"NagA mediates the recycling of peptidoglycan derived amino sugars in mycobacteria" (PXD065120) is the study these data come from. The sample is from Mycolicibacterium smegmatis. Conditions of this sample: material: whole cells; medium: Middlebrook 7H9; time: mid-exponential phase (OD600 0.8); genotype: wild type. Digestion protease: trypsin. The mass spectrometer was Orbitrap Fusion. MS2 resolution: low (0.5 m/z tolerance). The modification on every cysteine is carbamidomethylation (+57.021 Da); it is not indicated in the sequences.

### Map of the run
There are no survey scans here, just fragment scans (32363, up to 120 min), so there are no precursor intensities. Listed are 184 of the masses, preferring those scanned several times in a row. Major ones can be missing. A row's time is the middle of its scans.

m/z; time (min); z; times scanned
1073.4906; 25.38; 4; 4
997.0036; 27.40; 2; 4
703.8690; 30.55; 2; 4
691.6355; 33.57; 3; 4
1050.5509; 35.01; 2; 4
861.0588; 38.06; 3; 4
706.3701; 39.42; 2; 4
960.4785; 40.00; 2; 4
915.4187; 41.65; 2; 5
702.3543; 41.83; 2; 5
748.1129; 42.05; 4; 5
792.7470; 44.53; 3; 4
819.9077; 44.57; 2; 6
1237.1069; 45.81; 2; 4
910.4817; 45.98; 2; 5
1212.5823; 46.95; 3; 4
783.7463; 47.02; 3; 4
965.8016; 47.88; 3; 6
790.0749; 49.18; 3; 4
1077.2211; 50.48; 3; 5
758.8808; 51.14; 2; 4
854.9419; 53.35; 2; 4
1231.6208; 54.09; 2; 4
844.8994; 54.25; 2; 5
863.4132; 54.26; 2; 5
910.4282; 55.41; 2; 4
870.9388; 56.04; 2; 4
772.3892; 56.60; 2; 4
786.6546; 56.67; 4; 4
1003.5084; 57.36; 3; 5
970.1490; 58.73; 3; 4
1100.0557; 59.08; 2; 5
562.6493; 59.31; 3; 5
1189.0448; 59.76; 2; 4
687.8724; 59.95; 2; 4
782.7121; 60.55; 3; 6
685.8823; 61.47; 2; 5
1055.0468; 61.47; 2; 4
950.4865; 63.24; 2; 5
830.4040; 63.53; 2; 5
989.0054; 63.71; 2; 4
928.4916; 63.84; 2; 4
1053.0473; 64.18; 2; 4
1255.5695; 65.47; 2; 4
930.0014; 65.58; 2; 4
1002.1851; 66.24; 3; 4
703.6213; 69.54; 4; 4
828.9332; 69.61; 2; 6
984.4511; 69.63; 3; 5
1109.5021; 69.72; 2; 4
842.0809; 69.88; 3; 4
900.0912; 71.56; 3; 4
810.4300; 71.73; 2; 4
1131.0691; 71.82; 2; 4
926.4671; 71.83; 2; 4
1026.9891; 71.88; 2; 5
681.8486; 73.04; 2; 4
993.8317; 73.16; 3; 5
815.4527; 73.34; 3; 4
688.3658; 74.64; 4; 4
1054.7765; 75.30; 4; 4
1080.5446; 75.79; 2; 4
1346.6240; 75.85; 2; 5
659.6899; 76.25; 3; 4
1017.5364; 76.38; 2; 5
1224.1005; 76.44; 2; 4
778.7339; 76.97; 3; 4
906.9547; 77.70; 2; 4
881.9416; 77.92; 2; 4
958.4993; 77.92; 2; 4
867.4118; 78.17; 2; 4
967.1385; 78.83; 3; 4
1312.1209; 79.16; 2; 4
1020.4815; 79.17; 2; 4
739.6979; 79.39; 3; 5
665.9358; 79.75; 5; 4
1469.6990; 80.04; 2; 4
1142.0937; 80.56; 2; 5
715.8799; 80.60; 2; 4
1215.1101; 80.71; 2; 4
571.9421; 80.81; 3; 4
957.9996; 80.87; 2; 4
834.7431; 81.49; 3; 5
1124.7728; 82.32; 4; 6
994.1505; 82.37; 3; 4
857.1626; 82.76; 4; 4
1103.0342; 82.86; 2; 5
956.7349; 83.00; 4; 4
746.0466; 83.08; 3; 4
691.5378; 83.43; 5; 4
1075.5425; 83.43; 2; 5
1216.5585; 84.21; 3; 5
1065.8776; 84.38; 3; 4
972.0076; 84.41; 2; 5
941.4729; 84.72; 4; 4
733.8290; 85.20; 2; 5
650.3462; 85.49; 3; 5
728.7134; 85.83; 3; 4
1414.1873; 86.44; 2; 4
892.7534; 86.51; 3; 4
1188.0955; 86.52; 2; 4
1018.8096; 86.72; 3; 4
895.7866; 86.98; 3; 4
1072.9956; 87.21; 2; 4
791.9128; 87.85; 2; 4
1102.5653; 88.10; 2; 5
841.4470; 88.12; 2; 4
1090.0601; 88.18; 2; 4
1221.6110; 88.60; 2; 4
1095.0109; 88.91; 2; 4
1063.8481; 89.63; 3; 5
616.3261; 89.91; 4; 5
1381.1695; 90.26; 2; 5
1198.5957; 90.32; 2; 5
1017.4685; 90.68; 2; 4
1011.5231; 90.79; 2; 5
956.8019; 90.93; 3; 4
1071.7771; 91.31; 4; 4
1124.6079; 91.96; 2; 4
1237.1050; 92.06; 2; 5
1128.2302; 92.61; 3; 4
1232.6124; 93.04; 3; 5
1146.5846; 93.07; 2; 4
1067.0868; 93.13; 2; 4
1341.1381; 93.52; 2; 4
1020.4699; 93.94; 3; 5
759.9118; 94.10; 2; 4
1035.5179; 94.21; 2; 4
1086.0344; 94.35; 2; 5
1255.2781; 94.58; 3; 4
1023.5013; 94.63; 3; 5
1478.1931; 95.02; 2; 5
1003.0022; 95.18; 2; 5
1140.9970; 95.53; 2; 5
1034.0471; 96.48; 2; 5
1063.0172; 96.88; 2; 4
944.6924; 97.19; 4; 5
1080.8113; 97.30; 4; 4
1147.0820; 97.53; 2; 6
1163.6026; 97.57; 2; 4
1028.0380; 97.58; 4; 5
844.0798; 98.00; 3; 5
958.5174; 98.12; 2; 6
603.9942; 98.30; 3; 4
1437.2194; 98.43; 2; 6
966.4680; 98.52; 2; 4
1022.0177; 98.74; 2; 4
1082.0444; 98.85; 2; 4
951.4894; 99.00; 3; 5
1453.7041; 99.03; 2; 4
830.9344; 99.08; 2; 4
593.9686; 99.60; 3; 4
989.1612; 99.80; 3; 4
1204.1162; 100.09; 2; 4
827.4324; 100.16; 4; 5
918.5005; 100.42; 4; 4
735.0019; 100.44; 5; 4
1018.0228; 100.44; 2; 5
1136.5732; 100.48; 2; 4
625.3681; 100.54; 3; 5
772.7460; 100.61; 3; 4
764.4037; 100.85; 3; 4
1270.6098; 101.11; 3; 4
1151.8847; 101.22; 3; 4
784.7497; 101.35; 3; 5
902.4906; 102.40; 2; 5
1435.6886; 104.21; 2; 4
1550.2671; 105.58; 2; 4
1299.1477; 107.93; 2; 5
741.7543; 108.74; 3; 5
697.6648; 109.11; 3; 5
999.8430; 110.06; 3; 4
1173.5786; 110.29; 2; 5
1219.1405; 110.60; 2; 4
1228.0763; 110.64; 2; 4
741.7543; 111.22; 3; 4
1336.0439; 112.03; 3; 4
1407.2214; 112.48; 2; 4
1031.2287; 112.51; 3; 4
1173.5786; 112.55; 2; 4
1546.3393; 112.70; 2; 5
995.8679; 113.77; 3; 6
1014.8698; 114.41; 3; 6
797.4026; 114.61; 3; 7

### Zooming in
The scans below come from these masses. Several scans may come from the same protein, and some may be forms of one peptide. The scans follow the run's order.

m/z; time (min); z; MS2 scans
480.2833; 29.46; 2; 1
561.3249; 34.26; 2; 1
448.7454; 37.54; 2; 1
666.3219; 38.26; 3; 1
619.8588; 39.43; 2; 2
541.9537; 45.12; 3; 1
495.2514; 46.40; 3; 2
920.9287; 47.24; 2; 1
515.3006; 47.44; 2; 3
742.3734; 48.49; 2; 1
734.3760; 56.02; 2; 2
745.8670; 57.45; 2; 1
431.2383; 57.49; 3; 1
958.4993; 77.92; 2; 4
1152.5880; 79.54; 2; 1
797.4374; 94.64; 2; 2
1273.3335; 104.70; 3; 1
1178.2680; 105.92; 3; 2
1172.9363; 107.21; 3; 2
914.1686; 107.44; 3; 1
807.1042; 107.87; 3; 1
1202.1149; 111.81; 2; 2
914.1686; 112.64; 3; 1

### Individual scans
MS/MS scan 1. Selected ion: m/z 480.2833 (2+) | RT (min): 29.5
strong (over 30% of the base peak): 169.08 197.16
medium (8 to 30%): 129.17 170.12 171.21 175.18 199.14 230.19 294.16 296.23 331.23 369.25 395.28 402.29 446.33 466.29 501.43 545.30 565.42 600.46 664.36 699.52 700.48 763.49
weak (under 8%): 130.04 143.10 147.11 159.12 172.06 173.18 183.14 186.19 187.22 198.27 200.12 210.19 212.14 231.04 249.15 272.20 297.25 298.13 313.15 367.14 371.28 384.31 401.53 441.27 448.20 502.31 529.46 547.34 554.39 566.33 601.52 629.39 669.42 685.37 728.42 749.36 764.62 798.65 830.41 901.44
Best hit: PVVVVATM(+15.99)K 99%
Peak annotations:
| m/z | ion |
|---|---|
| 169.08 | a2 |
| 197.16 | b2 |
| 129.17 | y1-H2O |
| 296.23 | b3 |
| 395.28 | y3 or b4 |
| 294.16 | y2 |
| 565.42 | b6 or y5 |
| 664.36 | y6 |
| 763.49 | y7 |
| 466.29 | y4 |
| 147.11 | y1 |
| 448.20 | y4-H2O |
| 764.62 | y7 M+1 |

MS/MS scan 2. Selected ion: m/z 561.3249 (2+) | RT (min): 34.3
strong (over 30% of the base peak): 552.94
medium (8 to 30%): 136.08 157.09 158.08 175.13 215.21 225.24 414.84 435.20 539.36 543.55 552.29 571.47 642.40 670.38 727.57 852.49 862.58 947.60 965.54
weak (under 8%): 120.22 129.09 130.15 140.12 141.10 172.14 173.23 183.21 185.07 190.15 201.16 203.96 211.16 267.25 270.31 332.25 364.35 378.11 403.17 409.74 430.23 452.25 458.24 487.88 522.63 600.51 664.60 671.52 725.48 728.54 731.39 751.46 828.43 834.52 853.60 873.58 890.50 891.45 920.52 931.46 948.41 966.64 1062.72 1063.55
Best hit: RLTSLVGYGR 99%
Peak annotations:
| m/z | ion |
|---|---|
| 965.54 | y9 |
| 136.08 | immonium Y |
| 157.09 | y1-H2O |
| 670.38 | b6 |
| 852.49 | y8 |
| 727.57 | b7 |
| 175.13 | y1 |
| 552.29 | precursor-H2O++ |
| 215.21 | y2-NH3 |
| 435.20 | y4-NH3 |
| 571.47 | b5 |
| 947.60 | b9 |
| 862.58 | a8 |
| 890.50 | b8 |
| 751.46 | y7 |
| 728.54 | b7 M+1 |
| 966.64 | y9 M+1 |
| 270.31 | b2 |
| 853.60 | y8 M+1 |
| 458.24 | b4 |
| 671.52 | b6 M+1 |
| 452.25 | y4 |
| 834.52 | y8-H2O |
| 873.58 | b8-NH3 |
| 891.45 | b8 M+1 |
| 129.09 | a1 |
| 948.41 | b9 M+1 |
| 430.23 | a4 |

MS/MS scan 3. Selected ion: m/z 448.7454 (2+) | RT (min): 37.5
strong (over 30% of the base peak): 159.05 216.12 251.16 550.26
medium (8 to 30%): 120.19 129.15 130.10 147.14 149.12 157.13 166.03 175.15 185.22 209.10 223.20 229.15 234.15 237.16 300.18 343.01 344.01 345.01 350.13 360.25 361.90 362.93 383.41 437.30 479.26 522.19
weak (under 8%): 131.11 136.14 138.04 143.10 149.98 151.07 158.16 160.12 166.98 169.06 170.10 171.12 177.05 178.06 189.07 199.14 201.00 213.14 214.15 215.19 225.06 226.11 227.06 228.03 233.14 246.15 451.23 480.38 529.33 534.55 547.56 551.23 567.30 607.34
Best hit: IHVEALGGT 99%
Peak annotations:
| m/z | ion |
|---|---|
| 159.05 | y2-H2O |
| 216.12 | y3-H2O |
| 251.16 | b2 |
| 550.26 | b5 |
| 350.13 | b3 |
| 234.15 | y3 |
| 223.20 | a2 |
| 479.26 | b4 |
| 120.19 | y1 |
| 551.23 | b5 M+1 |
| 480.38 | b4 M+1 |
| 529.33 | y6-H2O |
| 177.05 | y2 |
| 233.14 | b2-H2O |
| 451.23 | a4 |

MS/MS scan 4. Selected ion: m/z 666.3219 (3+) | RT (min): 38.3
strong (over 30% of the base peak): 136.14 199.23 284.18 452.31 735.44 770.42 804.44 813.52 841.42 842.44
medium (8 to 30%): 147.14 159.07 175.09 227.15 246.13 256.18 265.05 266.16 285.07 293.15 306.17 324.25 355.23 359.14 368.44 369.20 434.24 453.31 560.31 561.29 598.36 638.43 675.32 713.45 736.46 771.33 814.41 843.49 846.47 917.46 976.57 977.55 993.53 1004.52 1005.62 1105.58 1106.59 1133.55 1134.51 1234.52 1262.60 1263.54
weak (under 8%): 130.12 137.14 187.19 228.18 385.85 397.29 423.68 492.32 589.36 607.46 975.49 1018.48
Best hit: RVLNDDGAYEEPWPAHK 99%
Peak annotations:
| m/z | ion |
|---|---|
| 136.14 | immonium Y |
| 452.31 | y4 |
| 841.42 | b8 |
| 735.44 | y6 |
| 284.18 | y2 |
| 842.44 | b8 M+1 |
| 770.42 | b7 |
| 453.31 | y4 M+1 |
| 713.45 | b6 |
| 256.18 | b2 |
| 368.44 | y6++ |
| 736.46 | y6 M+1 |
| 846.47 | y7-H2O |
| 266.16 | y2-H2O |
| 1004.52 | b9 |
| 771.33 | b7 M+1 |
| 434.24 | y4-H2O |
| 598.36 | b5 |
| 1133.55 | b10 |
| 355.23 | y3 |
| 1262.60 | b11 |
| 993.53 | y8 |
| 159.07 | immonium W |
| 638.43 | y5 |
| 147.14 | y1 |
| 975.49 | y8-H2O |
| 130.12 | y1-NH3 |
| 385.85 | b7++ |

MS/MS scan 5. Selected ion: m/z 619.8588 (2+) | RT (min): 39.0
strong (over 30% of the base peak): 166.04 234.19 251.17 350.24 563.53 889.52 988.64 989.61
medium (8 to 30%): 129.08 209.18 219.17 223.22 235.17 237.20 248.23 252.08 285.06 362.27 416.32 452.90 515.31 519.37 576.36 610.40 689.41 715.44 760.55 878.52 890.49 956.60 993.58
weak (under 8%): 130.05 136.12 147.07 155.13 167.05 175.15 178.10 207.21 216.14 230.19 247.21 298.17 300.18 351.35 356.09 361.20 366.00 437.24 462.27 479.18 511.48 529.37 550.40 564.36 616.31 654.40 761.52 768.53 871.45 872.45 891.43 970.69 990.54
Compared with scan 3, the neutral mass is about 342.23 Da heavier. Recurring here: scan 3's b2, b3, b4 and b5. Shifted by that mass: that scan's y2 to 519.37 (y5 here), y3 to 576.36 (y6 here).
Best hit: IHVEALGGTLTK 99%
Peak annotations:
| m/z | ion |
|---|---|
| 251.17 | b2 |
| 988.64 | y10 |
| 563.53 | y11++ |
| 350.24 | b3 |
| 989.61 | y10 M+1 |
| 889.52 | y9 |
| 223.22 | a2 |
| 248.23 | y2 |
| 576.36 | y6 |
| 760.55 | y8 |
| 689.41 | y7 |
| 129.08 | y1-H2O |
| 878.52 | b9 |
| 519.37 | y5 |
| 361.20 | y3 |
| 230.19 | y2-H2O |
| 147.07 | y1 |
| 479.18 | b4 |
| 351.35 | b3 M+1 |
| 761.52 | y8 M+1 |
| 872.45 | y9-NH3 |
| 550.40 | b5 |
| 871.45 | y9-H2O |

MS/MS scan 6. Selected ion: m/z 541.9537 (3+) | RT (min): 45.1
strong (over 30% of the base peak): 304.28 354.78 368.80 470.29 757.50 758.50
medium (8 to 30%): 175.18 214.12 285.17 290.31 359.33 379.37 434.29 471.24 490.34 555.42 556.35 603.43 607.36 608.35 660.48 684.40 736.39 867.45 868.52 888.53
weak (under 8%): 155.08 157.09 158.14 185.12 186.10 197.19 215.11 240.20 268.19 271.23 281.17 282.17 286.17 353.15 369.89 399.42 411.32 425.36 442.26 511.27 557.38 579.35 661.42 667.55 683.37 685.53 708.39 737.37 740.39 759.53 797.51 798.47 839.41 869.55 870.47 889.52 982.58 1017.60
Best hit: RLAEHEMPGLMALR 99%
Peak annotations:
| m/z | ion |
|---|---|
| 368.80 | b6++ |
| 304.28 | b5++ |
| 757.50 | y7 |
| 470.29 | b4 |
| 758.50 | y7 M+1 |
| 660.48 | y6 |
| 607.36 | b5 |
| 379.37 | y7++ |
| 736.39 | b6 |
| 434.29 | b7++ |
| 175.18 | y1 |
| 490.34 | y4 |
| 888.53 | y8 |
| 603.43 | y5 |
| 867.45 | b7 |
| 359.33 | y3 |
| 608.35 | b5 M+1 |
| 471.24 | b4 M+1 |
| 661.42 | y6 M+1 |
| 708.39 | a6 |
| 737.37 | b6 M+1 |
| 1017.60 | y9 |
| 889.52 | y8 M+1 |
| 511.27 | b9++ |
| 271.23 | y2-NH3 |
| 579.35 | a5 |

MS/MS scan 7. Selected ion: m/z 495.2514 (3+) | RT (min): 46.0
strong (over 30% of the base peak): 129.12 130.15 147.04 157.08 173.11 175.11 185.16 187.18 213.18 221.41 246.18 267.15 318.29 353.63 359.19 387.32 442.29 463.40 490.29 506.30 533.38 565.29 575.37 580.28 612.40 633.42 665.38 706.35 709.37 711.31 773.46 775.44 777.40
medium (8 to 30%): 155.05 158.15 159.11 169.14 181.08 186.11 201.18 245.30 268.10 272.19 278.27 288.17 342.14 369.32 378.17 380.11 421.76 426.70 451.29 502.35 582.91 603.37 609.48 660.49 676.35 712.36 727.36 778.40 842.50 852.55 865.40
Best hit: LAEHEMPGLM(+15.99)ALR 95%
Peak annotations:
| m/z | ion |
|---|---|
| 185.16 | b2 |
| 175.11 | y1 |
| 580.28 | b5 |
| 359.19 | y3 |
| 506.30 | y4 |
| 711.31 | b6 |
| 773.46 | y7 |
| 157.08 | y1-H2O or a2 |
| 387.32 | y7++ |
| 676.35 | y6 |
| 451.29 | b4 |
| 712.36 | b6 M+1 |
| 288.17 | y2 |
| 865.40 | b8 |

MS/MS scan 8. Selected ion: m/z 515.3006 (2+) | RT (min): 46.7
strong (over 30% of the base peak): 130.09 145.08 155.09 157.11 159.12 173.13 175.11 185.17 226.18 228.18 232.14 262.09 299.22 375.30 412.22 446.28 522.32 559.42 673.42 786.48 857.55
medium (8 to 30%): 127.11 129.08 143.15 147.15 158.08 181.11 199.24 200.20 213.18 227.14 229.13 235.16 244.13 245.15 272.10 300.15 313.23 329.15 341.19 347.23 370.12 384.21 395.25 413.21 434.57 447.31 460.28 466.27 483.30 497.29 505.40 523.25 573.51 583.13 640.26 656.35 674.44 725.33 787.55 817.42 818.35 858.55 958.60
Best hit: ATALNLAIDK 99%
Peak annotations:
| m/z | ion |
|---|---|
| 145.08 | a2 |
| 226.18 | b3-H2O |
| 673.42 | y6 |
| 155.09 | b2-H2O |
| 857.55 | y8 |
| 446.28 | y4 |
| 262.09 | y2 |
| 786.48 | y7 |
| 173.13 | b2 |
| 375.30 | y3 |
| 559.42 | y5 |
| 147.15 | y1 |
| 674.44 | y6 M+1 |
| 858.55 | y8 M+1 |
| 787.55 | y7 M+1 |
| 129.08 | y1-H2O |
| 244.13 | b3 |
| 656.35 | y6-NH3 |
| 447.31 | y4 M+1 |
| 958.60 | y9 |

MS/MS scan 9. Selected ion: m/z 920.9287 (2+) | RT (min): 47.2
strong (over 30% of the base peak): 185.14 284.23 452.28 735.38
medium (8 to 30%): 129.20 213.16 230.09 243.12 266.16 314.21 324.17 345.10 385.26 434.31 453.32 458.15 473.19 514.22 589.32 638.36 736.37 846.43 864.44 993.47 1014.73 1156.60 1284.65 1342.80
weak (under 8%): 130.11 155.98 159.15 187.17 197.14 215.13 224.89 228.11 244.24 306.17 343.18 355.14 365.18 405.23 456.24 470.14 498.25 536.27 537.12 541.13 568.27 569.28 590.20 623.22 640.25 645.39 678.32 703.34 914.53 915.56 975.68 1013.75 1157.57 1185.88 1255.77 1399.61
Against scan 4, the neutral mass is about 156.10 Da lighter. Recurring here: scan 4's y2, y3, y4, y5, y6 and y8.
Best hit: VLNDDGAYEEPWPAHK 99%
Peak annotations:
| m/z | ion |
|---|---|
| 452.28 | y4 |
| 185.14 | a2 |
| 735.38 | y6 |
| 284.23 | y2 |
| 1156.60 | y9 |
| 213.16 | b2 |
| 846.43 | y7-H2O |
| 993.47 | y8 |
| 736.37 | y6 M+1 |
| 1284.65 | y11 |
| 266.16 | y2-H2O |
| 864.44 | y7 |
| 453.32 | y4 M+1 |
| 638.36 | y5 |
| 434.31 | y4-H2O |
| 129.20 | y1-H2O |
| 355.14 | y3 |
| 159.15 | immonium W |
| 1157.57 | y9 M+1 |
| 1399.61 | y12 |

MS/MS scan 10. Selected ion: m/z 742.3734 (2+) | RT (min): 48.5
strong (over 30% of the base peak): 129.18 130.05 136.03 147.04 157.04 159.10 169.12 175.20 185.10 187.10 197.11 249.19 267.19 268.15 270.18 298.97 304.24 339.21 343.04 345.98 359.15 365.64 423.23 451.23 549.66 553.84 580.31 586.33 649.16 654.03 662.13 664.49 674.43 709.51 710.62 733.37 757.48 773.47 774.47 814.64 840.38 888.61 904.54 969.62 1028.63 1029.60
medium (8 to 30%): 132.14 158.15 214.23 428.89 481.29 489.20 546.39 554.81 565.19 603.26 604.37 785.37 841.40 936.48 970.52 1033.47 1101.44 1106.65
The same neutral mass as scan 7, at another charge, but 2 min later. A modification may sit on another residue here, which would move the fragments between the two sites. Shared peaks include scan 7's b2, b4, b5, y1 and y3.
Best hit: LAEHEM(+15.99)PGLMALR 70% / LAEHEMPGLM(+15.99)ALR 25%
Too few site-determining ions to place the modification firmly.
Peak annotations (top candidate):
| m/z | ion |
|---|---|
| 175.20 | y1 |
| 757.48 | y7 |
| 580.31 | b5 |
| 359.15 | y3 |
| 157.04 | a2 or y1-H2O |
| 451.23 | b4 |
| 270.18 | y2-H2O |
| 733.37 | precursor-H2O++ |
| 904.54 | y8 |
| 185.10 | b2 |
| 603.26 | y5 |
| 1033.47 | y9 |

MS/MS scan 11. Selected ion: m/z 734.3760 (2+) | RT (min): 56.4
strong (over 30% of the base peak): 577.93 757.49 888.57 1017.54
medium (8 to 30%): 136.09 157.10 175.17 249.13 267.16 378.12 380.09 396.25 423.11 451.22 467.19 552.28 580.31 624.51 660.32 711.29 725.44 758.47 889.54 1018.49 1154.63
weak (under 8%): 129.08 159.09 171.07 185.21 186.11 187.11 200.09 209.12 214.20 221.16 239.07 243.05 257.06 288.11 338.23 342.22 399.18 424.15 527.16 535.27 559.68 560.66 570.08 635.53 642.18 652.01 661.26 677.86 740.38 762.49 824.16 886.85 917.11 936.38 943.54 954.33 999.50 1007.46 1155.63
Against scan 7, this peptide measures about 15.99 Da lighter. Recurring here: scan 7's b2, b4, b5, b6, y1 and y2. Moved by the same mass: that scan's y6 to 660.32, y7 to 757.49.
Best hit: LAEHEMPGLMALR 99%
Peak annotations:
| m/z | ion |
|---|---|
| 757.49 | y7 |
| 888.57 | y8 |
| 1017.54 | y9 |
| 577.93 | y10++ |
| 580.31 | b5 |
| 175.17 | y1 |
| 889.54 | y8 M+1 |
| 758.47 | y7 M+1 |
| 711.29 | b6 |
| 660.32 | y6 |
| 1018.49 | y9 M+1 |
| 157.10 | y1-H2O or a2 |
| 552.28 | a5 |
| 1154.63 | y10 |
| 725.44 | precursor-H2O++ |
| 451.22 | b4 |
| 740.38 | y7-NH3 |
| 999.50 | y9-H2O |
| 185.21 | b2 |
| 1155.63 | y10 M+1 |
| 677.86 | y12++ |
| 288.11 | y2 |
| 661.26 | y6 M+1 |
| 342.22 | y3-NH3 |

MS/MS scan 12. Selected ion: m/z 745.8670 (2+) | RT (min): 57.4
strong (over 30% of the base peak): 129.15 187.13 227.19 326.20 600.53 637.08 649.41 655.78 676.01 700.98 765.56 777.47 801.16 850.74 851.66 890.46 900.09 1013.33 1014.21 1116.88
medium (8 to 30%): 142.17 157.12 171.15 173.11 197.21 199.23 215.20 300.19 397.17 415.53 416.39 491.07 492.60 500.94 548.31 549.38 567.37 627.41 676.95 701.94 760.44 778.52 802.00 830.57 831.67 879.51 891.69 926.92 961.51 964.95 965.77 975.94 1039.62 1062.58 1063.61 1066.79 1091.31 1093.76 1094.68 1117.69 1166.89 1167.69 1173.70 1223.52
Best hit: LDAETALQTGMANR 90%
Peak annotations:
| m/z | ion |
|---|---|
| 777.47 | y7 |
| 890.46 | y8 |
| 649.41 | y6 |
| 961.51 | y9 |
| 1062.58 | y10 |
| 548.31 | y5 |
| 300.19 | b3 |
| 778.52 | y7 M+1 |
| 1063.61 | y10 M+1 |
| 157.12 | y1-H2O |

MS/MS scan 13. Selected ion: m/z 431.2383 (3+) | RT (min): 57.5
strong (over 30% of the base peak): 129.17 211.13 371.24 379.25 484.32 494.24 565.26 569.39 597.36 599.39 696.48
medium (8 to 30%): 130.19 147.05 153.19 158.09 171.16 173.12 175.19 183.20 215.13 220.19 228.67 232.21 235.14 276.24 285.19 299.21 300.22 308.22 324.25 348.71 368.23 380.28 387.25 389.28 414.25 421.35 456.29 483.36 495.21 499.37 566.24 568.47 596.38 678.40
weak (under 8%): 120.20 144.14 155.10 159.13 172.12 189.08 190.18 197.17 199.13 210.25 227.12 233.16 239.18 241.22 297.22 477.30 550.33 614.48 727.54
Best hit: KVADLSLADFGR 99%
Peak annotations:
| m/z | ion |
|---|---|
| 379.25 | y3 |
| 565.26 | y5 |
| 494.24 | y4 |
| 211.13 | b2-NH3 |
| 175.19 | y1 |
| 566.24 | y5 M+1 |
| 215.13 | y2-NH3 |
| 380.28 | y3 M+1 |
| 596.38 | b6-H2O |
| 414.25 | b4 |
| 232.21 | y2 |
| 678.40 | y6 |
| 495.21 | y4 M+1 |
| 158.09 | y1-NH3 |
| 299.21 | b3 |
| 499.37 | a5 |
| 190.18 | y3++ |
| 614.48 | b6 |
| 550.33 | b11-H2O++ |
| 477.30 | y4-NH3 |
| 210.25 | b2-H2O |
| 120.20 | immonium F |
| 727.54 | b7 |

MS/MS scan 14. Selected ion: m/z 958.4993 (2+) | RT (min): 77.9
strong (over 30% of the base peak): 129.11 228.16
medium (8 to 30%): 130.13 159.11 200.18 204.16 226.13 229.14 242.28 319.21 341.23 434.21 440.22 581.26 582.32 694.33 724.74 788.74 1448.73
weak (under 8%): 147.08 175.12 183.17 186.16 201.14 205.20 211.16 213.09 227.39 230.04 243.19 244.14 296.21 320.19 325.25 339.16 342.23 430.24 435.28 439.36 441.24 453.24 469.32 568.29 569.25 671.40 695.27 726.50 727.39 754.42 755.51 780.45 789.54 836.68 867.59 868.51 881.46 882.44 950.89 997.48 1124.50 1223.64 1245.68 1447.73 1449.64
Best hit: INIKPQVDQWIFDDGK 99%
Peak annotations:
| m/z | ion |
|---|---|
| 228.16 | b2 |
| 129.11 | y1-H2O |
| 581.26 | y5 |
| 204.16 | y2 |
| 319.21 | y3 |
| 341.23 | b3 |
| 434.21 | y4 |
| 200.18 | a2 |
| 694.33 | y6 |
| 159.11 | immonium W |
| 724.74 | y12++ |
| 788.74 | y13++ |
| 211.16 | b2-NH3 |
| 147.08 | y1 |
| 186.16 | y2-H2O |
| 469.32 | b4 |
| 1447.73 | y12 |

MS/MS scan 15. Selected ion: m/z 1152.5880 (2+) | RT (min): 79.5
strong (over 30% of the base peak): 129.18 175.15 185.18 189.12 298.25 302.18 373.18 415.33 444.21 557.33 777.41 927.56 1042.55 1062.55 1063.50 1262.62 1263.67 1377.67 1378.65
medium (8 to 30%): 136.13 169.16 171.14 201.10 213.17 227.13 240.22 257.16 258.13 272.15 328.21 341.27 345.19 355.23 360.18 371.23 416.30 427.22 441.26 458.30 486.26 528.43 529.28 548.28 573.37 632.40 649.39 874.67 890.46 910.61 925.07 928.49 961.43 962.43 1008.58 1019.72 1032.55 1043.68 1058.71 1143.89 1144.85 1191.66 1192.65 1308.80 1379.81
Compared with scan 12, the neutral mass is about 813.44 Da heavier. Shared peaks include scan 12's y5, y6, y7, y8, y9 and y10.
Best hit: GMLLAAEKLDAETALQTGMANR 99%
Peak annotations:
| m/z | ion |
|---|---|
| 302.18 | b3 |
| 175.15 | y1 |
| 1378.65 | y13 M+1 |
| 1377.67 | y13 |
| 1262.62 | y12 |
| 1062.55 | y10 |
| 927.56 | b9 |
| 1263.67 | y12 M+1 |
| 415.33 | b4 |
| 557.33 | b6 |
| 777.41 | y7 |
| 1042.55 | b10 |
| 1063.50 | y10 M+1 |
| 189.12 | b2 |
| 649.39 | y6 |
| 1143.89 | precursor-H2O++ |
| 1191.66 | y11 |
| 486.26 | b5 |
| 1058.71 | y20++ |
| 928.49 | b9 M+1 |
| 961.43 | y9 |
| 272.15 | y2-NH3 |
| 890.46 | y8 |
| 1008.58 | b20++ |
| 360.18 | y3 |
| 458.30 | a5 |
| 910.61 | b9-NH3 |
| 548.28 | y5 |
| 874.67 | y16++ |
| 171.14 | b2-H2O |
| 529.28 | a6 |
| 1043.68 | b10 M+1 |
| 1192.65 | y11 M+1 |

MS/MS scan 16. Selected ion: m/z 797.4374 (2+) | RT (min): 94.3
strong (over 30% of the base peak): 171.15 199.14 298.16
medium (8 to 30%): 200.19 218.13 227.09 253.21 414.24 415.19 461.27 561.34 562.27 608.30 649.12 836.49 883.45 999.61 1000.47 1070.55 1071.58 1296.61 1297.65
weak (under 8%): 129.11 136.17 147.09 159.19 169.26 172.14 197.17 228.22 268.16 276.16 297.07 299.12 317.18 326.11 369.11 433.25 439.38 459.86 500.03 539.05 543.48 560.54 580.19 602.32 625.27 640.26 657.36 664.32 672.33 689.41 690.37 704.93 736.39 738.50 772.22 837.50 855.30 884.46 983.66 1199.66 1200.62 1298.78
Best hit: VVVPEAYFQFPVAK 99%
Peak annotations:
| m/z | ion |
|---|---|
| 199.14 | b2 |
| 171.15 | a2 |
| 298.16 | b3 |
| 414.24 | y4 |
| 836.49 | y7 |
| 1070.55 | y9 |
| 1296.61 | y11 |
| 649.12 | y11++ |
| 1071.58 | y9 M+1 |
| 1297.65 | y11 M+1 |
| 218.13 | y2 |
| 561.34 | y5 |
| 999.61 | y8 |
| 689.41 | y6 |
| 672.33 | y6-NH3 |
| 837.50 | y7 M+1 |
| 147.09 | y1 |
| 129.11 | y1-H2O |
| 136.17 | immonium Y |
| 1199.66 | y10 |
| 1200.62 | y10 M+1 |
| 317.18 | y3 |

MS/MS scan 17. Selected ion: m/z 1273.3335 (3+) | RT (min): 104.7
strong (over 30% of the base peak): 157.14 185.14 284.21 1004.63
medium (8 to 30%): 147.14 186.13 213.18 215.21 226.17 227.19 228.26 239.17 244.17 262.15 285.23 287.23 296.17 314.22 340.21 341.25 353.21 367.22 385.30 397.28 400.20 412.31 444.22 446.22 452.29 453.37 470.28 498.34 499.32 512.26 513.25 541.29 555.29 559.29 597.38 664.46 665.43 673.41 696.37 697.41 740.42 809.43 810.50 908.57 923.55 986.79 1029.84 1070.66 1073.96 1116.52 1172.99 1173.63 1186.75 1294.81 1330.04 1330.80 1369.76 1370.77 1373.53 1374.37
Compared with scan 8, the neutral mass is about 2788.39 Da heavier. Shared peaks include scan 8's y1, y2, y4, y5 and y6.
Best hit: AIVLTGQGSVFSAGADLSGDAFAAELPDKATALNLAIDK 90%
Peak annotations:
| m/z | ion |
|---|---|
| 284.21 | b3 |
| 185.14 | b2 |
| 157.14 | a2 |
| 397.28 | b4 |
| 446.22 | y4 |
| 498.34 | b5 |
| 262.15 | y2 |
| 809.43 | b9-H2O |
| 1369.76 | y13 |
| 673.41 | y6 |
| 665.43 | b7-H2O |
| 559.29 | y5 |
| 1330.04 | y27++ |
| 986.79 | y19++ |
| 1373.53 | y28++ |
| 244.17 | y2-H2O |
| 147.14 | y1 |
| 555.29 | b6 |
| 740.42 | b8 |
| 908.57 | b10-H2O |

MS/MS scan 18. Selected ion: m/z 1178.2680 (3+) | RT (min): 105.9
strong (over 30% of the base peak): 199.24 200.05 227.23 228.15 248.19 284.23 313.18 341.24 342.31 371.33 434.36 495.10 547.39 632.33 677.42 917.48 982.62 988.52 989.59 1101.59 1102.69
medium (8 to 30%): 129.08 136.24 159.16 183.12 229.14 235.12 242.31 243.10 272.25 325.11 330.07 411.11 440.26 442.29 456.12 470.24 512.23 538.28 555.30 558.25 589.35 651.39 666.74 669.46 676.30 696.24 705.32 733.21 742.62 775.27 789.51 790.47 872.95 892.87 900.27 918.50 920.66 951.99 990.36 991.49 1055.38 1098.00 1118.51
Best hit: LLNLGNATGHPSFVM(+15.99)SNSFSNQVIAQIELWTK 90%
Peak annotations:
| m/z | ion |
|---|---|
| 341.24 | b3 |
| 199.24 | a2 |
| 1101.59 | y9 |
| 988.52 | y8 |
| 227.23 | b2 |
| 547.39 | y4 |
| 434.36 | y3 |
| 989.59 | y8 M+1 |
| 248.19 | y2 |
| 917.48 | y7 |
| 495.10 | y8++ |
| 313.18 | a3 |
| 159.16 | immonium W |
| 991.49 | b10 |
| 129.08 | y1-H2O |
| 918.50 | y7 M+1 |
| 676.30 | y5 |
| 789.51 | y6 |

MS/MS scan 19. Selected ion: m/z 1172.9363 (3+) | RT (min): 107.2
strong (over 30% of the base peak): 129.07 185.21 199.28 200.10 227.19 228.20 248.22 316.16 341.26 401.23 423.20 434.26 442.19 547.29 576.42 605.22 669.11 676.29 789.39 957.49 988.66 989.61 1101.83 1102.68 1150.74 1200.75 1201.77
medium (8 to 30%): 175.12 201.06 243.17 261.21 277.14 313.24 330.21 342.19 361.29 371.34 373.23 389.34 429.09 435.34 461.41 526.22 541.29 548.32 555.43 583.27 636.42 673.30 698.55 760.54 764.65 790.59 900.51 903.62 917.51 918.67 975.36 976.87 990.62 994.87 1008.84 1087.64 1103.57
Relative to scan 18, the neutral mass is about 16.00 Da lighter. Shared peaks include scan 18's y2, y3, y4, y5, y6, y7, y8 and y9.
Best hit: LLNLGNATGHPSFVMSNSFSNQVIAQIELWTK 90%
Peak annotations:
| m/z | ion |
|---|---|
| 341.26 | b3 |
| 988.66 | y8 |
| 1101.83 | y9 |
| 227.19 | b2 |
| 199.28 | a2 |
| 434.26 | y3 |
| 1102.68 | y9 M+1 |
| 248.22 | y2 |
| 547.29 | y4 |
| 1200.75 | y10 |
| 989.61 | y8 M+1 |
| 129.07 | y1-H2O |
| 789.39 | y6 |
| 676.29 | y5 |
| 1201.77 | y10 M+1 |
| 313.24 | a3 |
| 994.87 | b19++ |
| 900.51 | y7-NH3 |
| 917.51 | y7 |

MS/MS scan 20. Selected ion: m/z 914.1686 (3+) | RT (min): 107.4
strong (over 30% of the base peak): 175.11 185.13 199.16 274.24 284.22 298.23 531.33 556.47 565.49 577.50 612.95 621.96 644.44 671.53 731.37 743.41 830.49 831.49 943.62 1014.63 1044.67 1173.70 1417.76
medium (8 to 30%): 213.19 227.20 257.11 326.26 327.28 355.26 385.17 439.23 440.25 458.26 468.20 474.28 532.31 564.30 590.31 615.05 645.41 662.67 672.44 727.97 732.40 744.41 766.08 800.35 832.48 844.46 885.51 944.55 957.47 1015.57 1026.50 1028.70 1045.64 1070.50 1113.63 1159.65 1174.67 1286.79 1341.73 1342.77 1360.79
Best hit: ISGSLHM(+15.99)TVQTAVLIETLVSLGAEVR 99%
Peak annotations:
| m/z | ion |
|---|---|
| 830.49 | y8 |
| 531.33 | y5 |
| 671.53 | b13++ |
| 731.37 | y7 |
| 274.24 | y2 |
| 298.23 | b6++ |
| 621.96 | b12++ |
| 1044.67 | y10 |
| 1173.70 | y11 |
| 831.49 | y8 M+1 |
| 943.62 | y9 |
| 175.11 | y1 |
| 644.44 | y6 |
| 727.97 | b14++ |
| 732.40 | y7 M+1 |
| 1174.67 | y11 M+1 |
| 1286.79 | y12 |
| 944.55 | y9 M+1 |
| 532.31 | y5 M+1 |
| 1341.73 | b13 |
| 1070.50 | b10 |
| 385.17 | y3-H2O |
| 1342.77 | b13 M+1 |
| 458.26 | b5 |
| 474.28 | y4 |
| 1045.64 | y10 M+1 |

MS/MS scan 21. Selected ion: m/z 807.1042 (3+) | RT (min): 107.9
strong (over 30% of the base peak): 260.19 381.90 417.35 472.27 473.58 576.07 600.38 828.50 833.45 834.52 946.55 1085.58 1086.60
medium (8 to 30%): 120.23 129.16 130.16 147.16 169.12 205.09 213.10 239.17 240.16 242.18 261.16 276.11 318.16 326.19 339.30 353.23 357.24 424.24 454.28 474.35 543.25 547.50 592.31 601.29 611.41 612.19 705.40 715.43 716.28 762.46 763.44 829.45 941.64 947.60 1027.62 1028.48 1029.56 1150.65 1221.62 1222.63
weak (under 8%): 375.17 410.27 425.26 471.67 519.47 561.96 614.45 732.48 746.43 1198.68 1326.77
Best hit: THGGAPAIGALFGAIGSLLDGAPDIK 99%
Peak annotations:
| m/z | ion |
|---|---|
| 472.27 | y4 |
| 833.45 | b10 |
| 417.35 | b10++ |
| 381.90 | b9++ |
| 260.19 | y2 |
| 1085.58 | y11 |
| 600.38 | y6 |
| 576.07 | b13++ |
| 946.55 | b11 |
| 828.50 | y8 |
| 1086.60 | y11 M+1 |
| 834.52 | b10 M+1 |
| 213.10 | b5++ |
| 715.43 | y7 |
| 762.46 | b9 |
| 592.31 | b7 |
| 947.60 | b11 M+1 |
| 1221.62 | b14 |
| 424.24 | b5 |
| 547.50 | b12++ |
| 611.41 | b14++ |
| 242.18 | y2-H2O |
| 147.16 | y1 |
| 1222.63 | b14 M+1 |
| 1028.48 | y10 |
| 454.28 | y4-H2O |
| 705.40 | b8 |
| 716.28 | y7 M+1 |
| 601.29 | y6 M+1 |
| 543.25 | y5 or y11++ |
| 239.17 | b2 |
| 941.64 | y9 |
| 129.16 | y1-H2O |
| 1150.65 | b13 |
| 353.23 | b4 |
| 763.44 | b9 M+1 |
| 357.24 | y3-H2O |
| 1029.56 | y10 M+1 |
| 1198.68 | y12 |
| 425.26 | b5 M+1 |
| 375.17 | y3 |
| 1326.77 | y14 |

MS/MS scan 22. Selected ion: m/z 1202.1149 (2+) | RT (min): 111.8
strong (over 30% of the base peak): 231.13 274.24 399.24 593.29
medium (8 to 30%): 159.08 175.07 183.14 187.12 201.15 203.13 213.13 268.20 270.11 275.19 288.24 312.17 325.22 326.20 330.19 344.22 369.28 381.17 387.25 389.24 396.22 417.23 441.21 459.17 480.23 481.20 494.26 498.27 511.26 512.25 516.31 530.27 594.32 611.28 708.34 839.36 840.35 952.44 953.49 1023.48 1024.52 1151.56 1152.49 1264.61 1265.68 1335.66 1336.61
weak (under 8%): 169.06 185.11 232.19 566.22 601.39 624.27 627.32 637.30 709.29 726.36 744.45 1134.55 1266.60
Best hit: VSVTEIDPINALQALMDGFDVR 98%
Peak annotations:
| m/z | ion |
|---|---|
| 274.24 | y2 |
| 593.29 | y5 |
| 708.34 | y6 |
| 268.20 | b3-H2O |
| 498.27 | b5-H2O |
| 594.32 | y5 M+1 |
| 1023.48 | y9 |
| 175.07 | y1 |
| 1151.56 | y10 |
| 839.36 | y7 |
| 952.44 | y8 |
| 369.28 | b4-H2O |
| 187.12 | b2 |
| 1264.61 | y11 |
| 1024.52 | y9 M+1 |
| 1265.68 | y11 M+1 |
| 389.24 | y3 |
| 611.28 | b6-H2O |
| 387.25 | b4 |
| 953.49 | y8 M+1 |
| 516.31 | b5 |
| 1152.49 | y10 M+1 |
| 1335.66 | y12 |
| 840.35 | y7 M+1 |
| 1336.61 | y12 M+1 |
| 159.08 | a2 |
| 1134.55 | y10-NH3 |
| 709.29 | y6 M+1 |
| 169.06 | b2-H2O |
| 744.45 | b7 |
| 726.36 | b7-H2O |
| 601.39 | a6 |

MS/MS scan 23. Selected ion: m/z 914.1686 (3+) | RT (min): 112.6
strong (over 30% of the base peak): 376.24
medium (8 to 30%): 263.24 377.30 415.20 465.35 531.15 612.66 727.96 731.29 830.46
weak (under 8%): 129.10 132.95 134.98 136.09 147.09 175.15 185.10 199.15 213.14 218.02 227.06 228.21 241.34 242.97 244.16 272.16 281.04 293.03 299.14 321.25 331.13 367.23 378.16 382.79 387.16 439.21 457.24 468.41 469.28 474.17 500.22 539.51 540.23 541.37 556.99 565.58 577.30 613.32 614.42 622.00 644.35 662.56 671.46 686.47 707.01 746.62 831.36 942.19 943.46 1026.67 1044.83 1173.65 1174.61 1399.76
The same precursor as scan 20, but 5 min later. The peaks in common include that scan's y1, y4, y5, y6, y7, y8, y9 and y11.
Best hit: ISGSLHM(+15.99)TVQTAVLIETLVSLGAEVR 99%
Peak annotations:
| m/z | ion |
|---|---|
| 531.15 | y5 |
| 727.96 | b14++ |
| 731.29 | y7 |
| 830.46 | y8 |
| 671.46 | b13++ |
| 175.15 | y1 |
| 577.30 | b6-H2O |
| 1173.65 | y11 |
| 1026.67 | y10-H2O |
| 474.17 | y4 |
| 943.46 | y9 |
| 644.35 | y6 |
| 1399.76 | y13 |
| 1174.61 | y11 M+1 |
| 457.24 | y4-NH3 |
| 831.36 | y8 M+1 |

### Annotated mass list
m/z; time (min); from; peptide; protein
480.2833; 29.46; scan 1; PVVVVATM(+15.99)K; Antibiotic biosynthesis monooxygenase (I7G754)
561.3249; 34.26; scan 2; RLTSLVGYGR; Enoyl-CoA hydratase (A0R3Y5)
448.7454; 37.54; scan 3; IHVEALGGT; ahcY
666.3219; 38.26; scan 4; RVLNDDGAYEEPWPAHK; Enoyl-CoA hydratase (A0R3Y5)
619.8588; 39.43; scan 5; IHVEALGGTLTK; ahcY
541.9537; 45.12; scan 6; RLAEHEMPGLMALR; ahcY
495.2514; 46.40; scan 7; LAEHEMPGLM(+15.99)ALR; ahcY
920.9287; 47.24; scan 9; VLNDDGAYEEPWPAHK; Enoyl-CoA hydratase (A0R3Y5)
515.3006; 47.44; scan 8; ATALNLAIDK; Enoyl-CoA hydratase (A0R3Y5)
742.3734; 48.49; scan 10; LAEHEM(+15.99)PGLMALR (site uncertain); ahcY
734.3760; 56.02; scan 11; LAEHEMPGLMALR; ahcY
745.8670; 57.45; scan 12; LDAETALQTGMANR; Enoyl-CoA hydratase (A0R3Y5)
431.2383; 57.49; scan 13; KVADLSLADFGR; ahcY
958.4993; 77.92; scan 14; INIKPQVDQWIFDDGK; ahcY
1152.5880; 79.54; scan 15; GMLLAAEKLDAETALQTGMANR; Enoyl-CoA hydratase (A0R3Y5)
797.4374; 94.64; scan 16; VVVPEAYFQFPVAK; Enoyl-CoA hydratase (A0R3Y5)
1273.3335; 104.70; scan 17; AIVLTGQGSVFSAGADLSGDAFAAELPDKATALNLAIDK; Enoyl-CoA hydratase (A0R3Y5)
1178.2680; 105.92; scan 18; LLNLGNATGHPSFVM(+15.99)SNSFSNQVIAQIELWTK; ahcY
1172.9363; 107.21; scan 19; LLNLGNATGHPSFVMSNSFSNQVIAQIELWTK; ahcY
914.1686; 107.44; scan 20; ISGSLHM(+15.99)TVQTAVLIETLVSLGAEVR; ahcY
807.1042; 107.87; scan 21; THGGAPAIGALFGAIGSLLDGAPDIK; Antibiotic biosynthesis monooxygenase (I7G754)
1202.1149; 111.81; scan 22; VSVTEIDPINALQALMDGFDVR; ahcY
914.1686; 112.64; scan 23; ISGSLHM(+15.99)TVQTAVLIETLVSLGAEVR; ahcY

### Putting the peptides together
- Scans 1 and 21: 2 peptides of Antibiotic biosynthesis monooxygenase (MSMEI_2623, I7G754). These scans cover residues 2-10 and 62-87 of its 104 residues.
- Scans 2, 4, 8, 9, 12, 15, 16 and 17: 8 peptides of Enoyl-CoA hydratase (MSMEG_5639, A0R3Y5). These scans cover residues 46-84, 112-125, 137-146, 149-170 and 197-213 of its 243 residues.
- Scans 3, 5, 6, 7, 10, 11, 13, 14, 18, 19, 20, 22 and 23: 9 peptides of Adenosylhomocysteinase (ahcY, A4ZHR8). These scans cover residues 15-26, 30-43, 57-82, 292-313, 372-387, 397-428 and 450-461 of its 485 residues.